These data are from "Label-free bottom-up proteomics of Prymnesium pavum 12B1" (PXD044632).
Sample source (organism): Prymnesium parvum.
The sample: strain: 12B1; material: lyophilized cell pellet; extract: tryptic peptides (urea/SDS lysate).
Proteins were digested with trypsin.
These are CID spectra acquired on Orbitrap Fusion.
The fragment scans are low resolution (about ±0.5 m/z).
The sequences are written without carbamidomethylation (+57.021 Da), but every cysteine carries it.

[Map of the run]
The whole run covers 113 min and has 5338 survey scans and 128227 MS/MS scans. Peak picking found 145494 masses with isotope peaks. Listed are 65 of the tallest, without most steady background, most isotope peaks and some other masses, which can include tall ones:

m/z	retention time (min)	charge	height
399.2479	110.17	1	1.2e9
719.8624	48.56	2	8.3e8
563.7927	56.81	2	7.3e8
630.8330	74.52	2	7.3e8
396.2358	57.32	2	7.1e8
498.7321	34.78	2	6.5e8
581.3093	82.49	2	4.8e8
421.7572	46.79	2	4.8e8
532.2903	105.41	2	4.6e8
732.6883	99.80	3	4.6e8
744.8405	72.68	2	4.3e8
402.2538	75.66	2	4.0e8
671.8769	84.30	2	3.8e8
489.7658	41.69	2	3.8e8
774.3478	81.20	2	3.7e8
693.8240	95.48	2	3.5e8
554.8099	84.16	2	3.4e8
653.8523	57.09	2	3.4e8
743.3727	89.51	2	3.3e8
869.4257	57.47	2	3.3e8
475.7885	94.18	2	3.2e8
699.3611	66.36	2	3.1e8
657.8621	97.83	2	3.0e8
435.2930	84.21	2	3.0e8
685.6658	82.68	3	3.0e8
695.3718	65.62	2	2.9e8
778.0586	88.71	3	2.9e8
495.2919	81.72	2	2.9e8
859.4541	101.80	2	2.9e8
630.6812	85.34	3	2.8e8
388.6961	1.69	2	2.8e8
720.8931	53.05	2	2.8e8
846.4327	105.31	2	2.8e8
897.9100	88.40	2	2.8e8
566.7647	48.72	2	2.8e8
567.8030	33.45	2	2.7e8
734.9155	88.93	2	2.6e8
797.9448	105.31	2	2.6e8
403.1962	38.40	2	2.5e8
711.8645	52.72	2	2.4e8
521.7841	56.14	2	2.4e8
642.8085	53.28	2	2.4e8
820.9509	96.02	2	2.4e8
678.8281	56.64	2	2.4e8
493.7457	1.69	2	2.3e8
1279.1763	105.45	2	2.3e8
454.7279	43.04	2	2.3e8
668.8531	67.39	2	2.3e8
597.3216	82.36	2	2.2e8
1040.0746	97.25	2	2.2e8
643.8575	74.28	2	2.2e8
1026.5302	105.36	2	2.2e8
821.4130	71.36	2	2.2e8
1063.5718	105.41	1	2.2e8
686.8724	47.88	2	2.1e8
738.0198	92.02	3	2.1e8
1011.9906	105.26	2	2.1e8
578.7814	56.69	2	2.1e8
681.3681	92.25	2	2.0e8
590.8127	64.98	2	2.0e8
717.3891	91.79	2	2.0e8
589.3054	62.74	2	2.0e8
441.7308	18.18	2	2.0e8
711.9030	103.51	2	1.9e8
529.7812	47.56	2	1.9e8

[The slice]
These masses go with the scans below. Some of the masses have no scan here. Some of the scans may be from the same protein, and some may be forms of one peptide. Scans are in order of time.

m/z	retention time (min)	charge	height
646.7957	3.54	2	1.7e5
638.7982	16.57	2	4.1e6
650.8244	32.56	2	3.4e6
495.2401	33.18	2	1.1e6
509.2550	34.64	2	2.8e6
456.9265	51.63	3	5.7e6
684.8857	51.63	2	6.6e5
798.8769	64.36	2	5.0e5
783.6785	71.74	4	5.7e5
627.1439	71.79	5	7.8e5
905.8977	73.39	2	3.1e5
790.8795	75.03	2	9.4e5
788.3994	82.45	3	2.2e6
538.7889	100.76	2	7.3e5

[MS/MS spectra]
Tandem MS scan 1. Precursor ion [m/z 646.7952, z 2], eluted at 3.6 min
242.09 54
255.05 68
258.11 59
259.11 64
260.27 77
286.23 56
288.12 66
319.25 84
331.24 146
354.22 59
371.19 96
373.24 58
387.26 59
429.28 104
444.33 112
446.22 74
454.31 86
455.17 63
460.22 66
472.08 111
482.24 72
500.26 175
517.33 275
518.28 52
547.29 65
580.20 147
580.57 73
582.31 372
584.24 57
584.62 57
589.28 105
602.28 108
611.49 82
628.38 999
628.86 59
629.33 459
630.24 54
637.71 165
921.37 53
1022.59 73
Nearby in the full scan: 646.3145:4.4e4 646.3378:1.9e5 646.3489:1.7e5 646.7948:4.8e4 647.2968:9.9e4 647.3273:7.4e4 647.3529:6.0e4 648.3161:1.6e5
Ions assigned: 460.22 y4, 589.28 y5, 921.37 y8, 1022.59 y9, 547.29 y10++, 611.49 y12++, 602.28 y12-H2O++, 354.22 b5-H2O, 637.71 precursor-H2O++
Proposed sequence: AAGATM[Oxidation]NAEQNAK 0.90
From: WIBG Mago-binding domain-containing protein (AB1Y20_016463, A0AB34IFY5)

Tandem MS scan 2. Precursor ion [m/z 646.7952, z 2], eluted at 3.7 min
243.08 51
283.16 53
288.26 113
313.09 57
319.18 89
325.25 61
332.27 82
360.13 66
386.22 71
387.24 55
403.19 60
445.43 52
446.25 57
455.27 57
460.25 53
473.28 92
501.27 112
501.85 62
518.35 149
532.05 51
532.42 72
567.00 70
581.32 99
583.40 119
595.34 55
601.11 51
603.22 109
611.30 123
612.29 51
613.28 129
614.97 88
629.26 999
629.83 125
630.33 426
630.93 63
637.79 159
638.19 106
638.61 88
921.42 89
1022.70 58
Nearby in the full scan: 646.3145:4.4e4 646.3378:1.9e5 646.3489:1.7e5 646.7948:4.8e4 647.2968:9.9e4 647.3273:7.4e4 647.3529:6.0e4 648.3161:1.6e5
Same precursor as scan 1 and at about the same time. Recurring here: scan 1's y4, y8 and y12++.
Ions assigned: 332.27 y3, 460.25 y4, 921.42 y8, 611.30 y12++, 501.27 b6-H2O, 243.08 a4, 637.79 precursor-H2O++
Proposed sequence: AAGATM[Oxidation]NAEQNAK 0.99
From: WIBG Mago-binding domain-containing protein (AB1Y20_016463, A0AB34IFY5)

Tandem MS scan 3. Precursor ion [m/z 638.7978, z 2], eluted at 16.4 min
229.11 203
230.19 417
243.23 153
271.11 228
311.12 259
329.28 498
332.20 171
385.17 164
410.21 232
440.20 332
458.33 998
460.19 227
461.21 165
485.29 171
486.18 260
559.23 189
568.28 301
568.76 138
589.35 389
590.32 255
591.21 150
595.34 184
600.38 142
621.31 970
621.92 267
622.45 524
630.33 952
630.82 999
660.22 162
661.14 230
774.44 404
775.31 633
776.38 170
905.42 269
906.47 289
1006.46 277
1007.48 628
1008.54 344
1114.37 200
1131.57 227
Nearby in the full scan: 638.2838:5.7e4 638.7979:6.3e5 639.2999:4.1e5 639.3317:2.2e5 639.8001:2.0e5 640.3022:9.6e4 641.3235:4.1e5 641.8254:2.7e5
Relative to scan 1, this peptide measures about 15.99 Da lighter. Recurring here: that scan's y4 and y5. Moved by the same mass: that scan's y8 to 905.42, y9 to 1006.46.
Ions assigned: 332.20 y3, 460.19 y4, 589.35 y5, 774.44 y7, 905.42 y8, 1006.46 y9, 271.11 b4, 485.29 b6-H2O, 243.23 a4, 660.22 y6 or a8
Proposed sequence: AAGATMNAEQNAK 0.99
From: WIBG Mago-binding domain-containing protein (AB1Y20_016463, A0AB34IFY5)

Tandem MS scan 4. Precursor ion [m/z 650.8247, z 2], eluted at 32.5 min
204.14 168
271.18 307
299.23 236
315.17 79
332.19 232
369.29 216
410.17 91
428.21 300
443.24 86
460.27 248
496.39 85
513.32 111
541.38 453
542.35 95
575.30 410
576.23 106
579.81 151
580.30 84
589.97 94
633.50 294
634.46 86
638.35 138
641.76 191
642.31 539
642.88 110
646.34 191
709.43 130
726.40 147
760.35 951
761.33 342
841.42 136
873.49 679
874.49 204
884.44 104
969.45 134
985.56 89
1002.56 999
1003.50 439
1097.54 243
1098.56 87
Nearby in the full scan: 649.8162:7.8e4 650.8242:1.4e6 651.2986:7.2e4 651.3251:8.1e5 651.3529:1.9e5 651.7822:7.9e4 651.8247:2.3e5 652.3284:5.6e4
Ions assigned: 204.14 y2, 332.19 y3, 460.27 y4, 575.30 y5, 646.34 y6, 760.35 y7, 873.49 y8, 1002.56 y9, 579.81 y11++, 299.23 b4, 428.21 b5, 541.38 b6, 726.40 b8, 841.42 b9, 969.45 b10, 1097.54 b11, 315.17 y3-NH3, 443.24 y4-NH3, 985.56 y9-NH3, 410.17 b5-H2O, 638.35 b7-NH3, 709.43 b8-NH3, 271.18 a4, 513.32 a6, 642.31 precursor-H2O++, 542.35 b6 isotope, 576.23 y5 isotope, 761.33 y7 isotope, 874.49 y8 isotope, 1003.50 y9 isotope, 1098.56 b11 isotope
Proposed sequence: AAGVELNADQQGK 0.99
From: WIBG Mago-binding domain-containing protein (AB1Y20_016463, A0AB34IFY5)

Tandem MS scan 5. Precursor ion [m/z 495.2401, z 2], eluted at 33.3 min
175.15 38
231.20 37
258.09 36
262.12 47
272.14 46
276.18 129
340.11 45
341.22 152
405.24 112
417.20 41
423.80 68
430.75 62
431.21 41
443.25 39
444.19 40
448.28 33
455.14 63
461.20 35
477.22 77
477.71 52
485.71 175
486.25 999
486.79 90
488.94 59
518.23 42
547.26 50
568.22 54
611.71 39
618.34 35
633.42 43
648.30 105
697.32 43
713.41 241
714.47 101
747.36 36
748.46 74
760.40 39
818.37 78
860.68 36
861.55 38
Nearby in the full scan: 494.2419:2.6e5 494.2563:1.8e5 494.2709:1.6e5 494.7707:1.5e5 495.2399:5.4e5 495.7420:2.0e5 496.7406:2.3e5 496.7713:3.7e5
Ions assigned: 276.18 y2, 405.24 y3, 518.23 y4, 633.42 y5, 748.46 y6, 861.55 y7, 340.11 b3-NH3, 455.14 b4-NH3, 568.22 b5-NH3, 697.32 b6-NH3, 486.25 precursor-H2O++
Proposed sequence: QIDDLEEK 0.99
From: WIBG Mago-binding domain-containing protein (AB1Y20_016463, A0AB34IFY5)

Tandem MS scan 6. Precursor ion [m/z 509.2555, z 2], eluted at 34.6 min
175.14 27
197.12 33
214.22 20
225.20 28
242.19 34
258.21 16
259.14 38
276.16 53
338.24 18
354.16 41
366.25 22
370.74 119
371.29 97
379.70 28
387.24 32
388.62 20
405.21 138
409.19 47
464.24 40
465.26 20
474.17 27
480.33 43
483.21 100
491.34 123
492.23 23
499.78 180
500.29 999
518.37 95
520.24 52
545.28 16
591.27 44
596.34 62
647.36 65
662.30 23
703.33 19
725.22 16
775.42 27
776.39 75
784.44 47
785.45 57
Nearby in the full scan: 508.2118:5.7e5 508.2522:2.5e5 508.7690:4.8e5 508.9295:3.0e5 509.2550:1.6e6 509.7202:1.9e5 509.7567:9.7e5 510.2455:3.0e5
Ions assigned: 276.16 y2, 405.21 y3, 518.37 y4, 647.36 y5, 776.39 y6, 242.19 b2, 371.29 b3, 258.21 y2-H2O, 259.14 y2-NH3, 387.24 y3-H2O, 225.20 b2-NH3, 354.16 b3-NH3, 483.21 b4-NH3, 596.34 b5-NH3, 214.22 a2, 499.78 precursor-H2O++
Proposed sequence: QIEELEEK 0.99
From: WIBG Mago-binding domain-containing protein (AB1Y20_016463, A0AB34IFY5)

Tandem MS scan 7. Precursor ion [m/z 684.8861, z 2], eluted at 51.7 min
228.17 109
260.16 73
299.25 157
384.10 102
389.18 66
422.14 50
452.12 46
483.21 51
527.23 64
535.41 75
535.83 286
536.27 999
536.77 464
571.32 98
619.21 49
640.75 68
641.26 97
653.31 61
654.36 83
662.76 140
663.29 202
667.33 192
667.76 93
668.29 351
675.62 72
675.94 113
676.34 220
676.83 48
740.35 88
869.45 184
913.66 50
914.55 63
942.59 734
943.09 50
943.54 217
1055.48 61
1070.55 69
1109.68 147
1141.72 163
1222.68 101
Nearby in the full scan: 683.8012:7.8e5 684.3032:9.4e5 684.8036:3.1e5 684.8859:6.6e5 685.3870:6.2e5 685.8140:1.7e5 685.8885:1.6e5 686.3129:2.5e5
Ions assigned: 260.16 y2, 389.18 y3, 942.59 y8, 1070.55 y9, 536.27 y9++, 1141.72 y10, 571.32 y10++, 228.17 b2, 299.25 b3, 653.31 b6, 1109.68 b10, 1222.68 b11, 675.94 precursor-H2O++
Proposed sequence: VQAKPELVDEIK 0.99
From: WIBG Mago-binding domain-containing protein (AB1Y20_016463, A0AB34IFY5)

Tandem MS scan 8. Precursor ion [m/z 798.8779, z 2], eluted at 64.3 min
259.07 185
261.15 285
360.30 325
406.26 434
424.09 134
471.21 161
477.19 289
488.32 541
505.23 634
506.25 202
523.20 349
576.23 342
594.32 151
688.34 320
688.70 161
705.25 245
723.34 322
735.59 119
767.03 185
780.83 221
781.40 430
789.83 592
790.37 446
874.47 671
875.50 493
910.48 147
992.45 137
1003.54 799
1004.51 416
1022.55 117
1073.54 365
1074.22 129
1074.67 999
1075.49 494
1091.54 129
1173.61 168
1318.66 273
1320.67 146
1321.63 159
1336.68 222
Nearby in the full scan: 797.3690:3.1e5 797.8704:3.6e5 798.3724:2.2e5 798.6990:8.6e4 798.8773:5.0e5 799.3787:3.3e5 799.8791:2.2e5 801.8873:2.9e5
Ions assigned: 261.15 y3, 360.30 y4, 488.32 y5, 688.34 y7, 874.47 y9, 1003.54 y10, 1074.67 y11, 1173.61 y12, 1320.67 y13, 424.09 b3, 523.20 b4, 594.32 b5, 723.34 b6, 1336.68 b12, 471.21 y5-NH3, 259.07 b2-H2O, 406.26 b3-H2O, 505.23 b4-H2O, 576.23 b5-H2O, 705.25 b6-H2O, 992.45 b9-H2O, 1091.54 b10-H2O, 1318.66 b12-H2O, 789.83 precursor-H2O++, 506.25 b4-H2O isotope, 1004.51 y10 isotope, 1075.49 y11 isotope
Proposed sequence: EM[Oxidation]FVAEGETVQVGGK 0.99
From: dihydrolipoyllysine-residue succinyltransferase (AB1Y20_022056, A0AB34JFR1)

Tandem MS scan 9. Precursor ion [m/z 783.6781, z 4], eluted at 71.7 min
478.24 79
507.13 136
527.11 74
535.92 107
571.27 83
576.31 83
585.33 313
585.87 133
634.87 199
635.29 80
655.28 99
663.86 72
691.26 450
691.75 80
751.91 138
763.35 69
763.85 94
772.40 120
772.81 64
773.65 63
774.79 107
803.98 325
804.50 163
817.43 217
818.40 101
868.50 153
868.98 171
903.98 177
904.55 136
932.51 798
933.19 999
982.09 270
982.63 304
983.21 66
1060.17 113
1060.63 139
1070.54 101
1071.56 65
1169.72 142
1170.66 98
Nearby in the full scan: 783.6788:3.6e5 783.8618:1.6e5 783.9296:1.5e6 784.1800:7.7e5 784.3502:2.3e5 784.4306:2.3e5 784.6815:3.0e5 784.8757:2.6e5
Ions assigned: 803.98 y15++, 903.98 y17++, 932.51 y18++, 982.09 y19++, 655.28 y19+++, 1060.17 y21++, 772.81 y23+++, 817.43 b7, 1070.54 b10, 535.92 b10++, 1169.72 b11, 585.33 b11++, 663.86 b13++, 763.85 b15++, 933.19 b18++, 571.27 y6-H2O, 634.87 b12++ or y12++, 868.50 y16++ or b17++, 818.40 b7 isotope, 1071.56 b10 isotope, 1170.66 b11 isotope
Proposed sequence: FRPVDTTPVGVVGAEPIEEVKPKPATQAAK 0.90
From: WIBG Mago-binding domain-containing protein (AB1Y20_016463, A0AB34IFY5)

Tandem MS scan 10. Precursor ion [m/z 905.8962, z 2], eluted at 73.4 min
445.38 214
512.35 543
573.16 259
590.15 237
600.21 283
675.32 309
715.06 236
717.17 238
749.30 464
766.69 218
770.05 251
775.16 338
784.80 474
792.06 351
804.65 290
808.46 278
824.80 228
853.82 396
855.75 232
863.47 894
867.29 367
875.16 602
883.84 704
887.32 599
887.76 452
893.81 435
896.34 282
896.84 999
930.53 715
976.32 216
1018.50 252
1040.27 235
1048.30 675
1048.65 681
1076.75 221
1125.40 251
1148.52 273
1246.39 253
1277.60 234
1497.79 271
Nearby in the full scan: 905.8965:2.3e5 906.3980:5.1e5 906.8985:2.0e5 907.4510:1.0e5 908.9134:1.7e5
Ions assigned: 512.35 y4, 675.32 y5, 863.47 y7, 1048.65 y9, 1497.79 y13, 749.30 y13++, 784.80 y14++, 600.21 b6, 930.53 b9-H2O, 1018.50 b10-NH3, 896.84 precursor-H2O++
Proposed sequence: ELADGNYNASTYYMAK 0.90
From: ABC transporter domain-containing protein (AB1Y20_010680, A0AB34IP90)

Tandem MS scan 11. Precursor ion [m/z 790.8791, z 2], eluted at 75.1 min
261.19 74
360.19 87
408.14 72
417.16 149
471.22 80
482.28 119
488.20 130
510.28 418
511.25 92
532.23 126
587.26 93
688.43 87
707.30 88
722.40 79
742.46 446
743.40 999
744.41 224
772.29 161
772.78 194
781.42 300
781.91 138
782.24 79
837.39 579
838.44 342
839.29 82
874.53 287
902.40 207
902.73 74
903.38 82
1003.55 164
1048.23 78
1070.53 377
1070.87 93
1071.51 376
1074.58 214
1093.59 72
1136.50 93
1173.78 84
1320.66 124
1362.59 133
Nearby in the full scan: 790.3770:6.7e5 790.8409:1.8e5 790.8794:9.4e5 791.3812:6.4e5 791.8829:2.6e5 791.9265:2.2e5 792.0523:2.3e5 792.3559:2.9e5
Relative to scan 8, this peptide measures about 16.00 Da lighter. The peaks in common include scan 8's y4, y5, y7, y9, y10, y11 and y12. Shifted by that mass: that scan's b3 to 408.14, b6 to 707.30.
Ions assigned: 360.19 y4, 488.20 y5, 688.43 y7, 874.53 y9, 1003.55 y10, 1074.58 y11, 1173.78 y12, 408.14 b3, 707.30 b6, 1093.59 b10, 471.22 y5-NH3, 587.26 y6 or y12++, 1320.66 y13 or b12, 781.42 precursor-H2O++
Proposed sequence: EMFVAEGETVQVGGK 0.99
From: dihydrolipoyllysine-residue succinyltransferase (AB1Y20_022056, A0AB34JFR1)

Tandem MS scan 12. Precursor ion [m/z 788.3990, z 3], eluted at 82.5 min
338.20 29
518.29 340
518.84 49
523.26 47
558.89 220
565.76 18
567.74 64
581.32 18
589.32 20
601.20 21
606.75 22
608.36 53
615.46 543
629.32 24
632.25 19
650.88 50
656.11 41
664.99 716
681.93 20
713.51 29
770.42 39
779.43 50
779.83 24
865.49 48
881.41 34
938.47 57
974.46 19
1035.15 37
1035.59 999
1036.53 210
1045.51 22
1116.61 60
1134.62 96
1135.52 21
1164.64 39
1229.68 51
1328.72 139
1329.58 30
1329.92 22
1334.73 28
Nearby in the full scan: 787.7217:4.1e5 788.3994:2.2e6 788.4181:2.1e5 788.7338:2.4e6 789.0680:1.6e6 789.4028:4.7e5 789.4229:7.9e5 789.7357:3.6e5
Ions assigned: 338.20 y2, 881.41 y7, 938.47 y8, 1035.59 y9, 518.29 y9++, 1134.62 y10, 567.74 y10++, 974.46 b9, 1045.51 b10, 523.26 b10++, 1116.61 b11, 558.89 b11++, 1229.68 b12, 615.46 b12++, 1328.72 b13, 664.99 b13++, 713.51 b14++, 770.42 b16++, 650.88 y12-H2O++, 1036.53 y9 isotope, 1135.52 y10 isotope, 1329.58 b13 isotope
Proposed sequence: ALHDQPVVNAAIVPGGDEIEYR 0.90
From: dihydrolipoyllysine-residue succinyltransferase (AB1Y20_022056, A0AB34JFR1)

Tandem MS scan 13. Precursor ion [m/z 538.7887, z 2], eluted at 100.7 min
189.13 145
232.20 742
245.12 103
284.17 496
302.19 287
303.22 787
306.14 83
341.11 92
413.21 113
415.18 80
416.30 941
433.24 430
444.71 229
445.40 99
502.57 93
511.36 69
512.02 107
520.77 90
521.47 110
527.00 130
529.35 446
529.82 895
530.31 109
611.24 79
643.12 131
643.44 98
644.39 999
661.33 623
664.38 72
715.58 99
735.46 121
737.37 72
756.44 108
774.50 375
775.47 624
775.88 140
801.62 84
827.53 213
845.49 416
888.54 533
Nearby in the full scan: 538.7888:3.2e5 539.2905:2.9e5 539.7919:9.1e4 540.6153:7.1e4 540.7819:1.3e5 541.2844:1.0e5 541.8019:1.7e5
Ions assigned: 232.20 y2, 303.22 y3, 416.30 y4, 529.35 y5, 644.39 y6, 775.47 y7, 888.54 y8, 444.71 y8++, 189.13 b2, 302.19 b3, 433.24 b4, 661.33 b6, 774.50 b7, 845.49 b8, 511.36 y5-H2O, 284.17 b3-H2O, 415.18 b4-H2O, 643.44 b6-H2O, 756.44 b7-H2O, 827.53 b8-H2O, 529.82 precursor-H2O++
Proposed sequence: STLMDIIAGR 0.99
From: ABC transporter domain-containing protein (AB1Y20_010680, A0AB34IP90)

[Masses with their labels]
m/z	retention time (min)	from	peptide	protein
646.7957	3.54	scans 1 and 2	AAGATM[Oxidation]NAEQNAK	WIBG Mago-binding domain-containing protein (A0AB34IFY5)
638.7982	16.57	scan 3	AAGATMNAEQNAK	WIBG Mago-binding domain-containing protein (A0AB34IFY5)
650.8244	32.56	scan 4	AAGVELNADQQGK	WIBG Mago-binding domain-containing protein (A0AB34IFY5)
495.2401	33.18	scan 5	QIDDLEEK	WIBG Mago-binding domain-containing protein (A0AB34IFY5)
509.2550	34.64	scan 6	QIEELEEK	WIBG Mago-binding domain-containing protein (A0AB34IFY5)
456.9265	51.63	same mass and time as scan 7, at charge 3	VQAKPELVDEIK	WIBG Mago-binding domain-containing protein (A0AB34IFY5)
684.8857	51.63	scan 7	VQAKPELVDEIK	WIBG Mago-binding domain-containing protein (A0AB34IFY5)
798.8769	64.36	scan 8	EM[Oxidation]FVAEGETVQVGGK	dihydrolipoyllysine-residue succinyltransferase (A0AB34JFR1)
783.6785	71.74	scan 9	FRPVDTTPVGVVGAEPIEEVKPKPATQAAK	WIBG Mago-binding domain-containing protein (A0AB34IFY5)
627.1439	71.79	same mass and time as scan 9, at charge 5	FRPVDTTPVGVVGAEPIEEVKPKPATQAAK	WIBG Mago-binding domain-containing protein (A0AB34IFY5)
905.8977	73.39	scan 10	ELADGNYNASTYYMAK	ABC transporter domain-containing protein (A0AB34IP90)
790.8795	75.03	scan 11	EMFVAEGETVQVGGK	dihydrolipoyllysine-residue succinyltransferase (A0AB34JFR1)
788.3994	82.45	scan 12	ALHDQPVVNAAIVPGGDEIEYR	dihydrolipoyllysine-residue succinyltransferase (A0AB34JFR1)
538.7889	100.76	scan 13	STLMDIIAGR	ABC transporter domain-containing protein (A0AB34IP90)

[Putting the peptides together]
- Scans 1, 2, 3, 4, 5, 6, 7 and 9: 6 peptides of WIBG Mago-binding domain-containing protein (AB1Y20_016463, A0AB34IFY5). These scans cover residues 38-67, 163-170, 172-184, 219-226 and 228-252 of its 260 residues.
- Scans 8, 11 and 12: 2 peptides of dihydrolipoyllysine-residue succinyltransferase (AB1Y20_022056, A0AB34JFR1). These scans cover residues 220-234 and 377-398 of its 539 residues.
- Scans 10 and 13: 2 peptides of ABC transporter domain-containing protein (AB1Y20_010680, A0AB34IP90). These scans cover residues 59-68 and 421-436 of its 614 residues.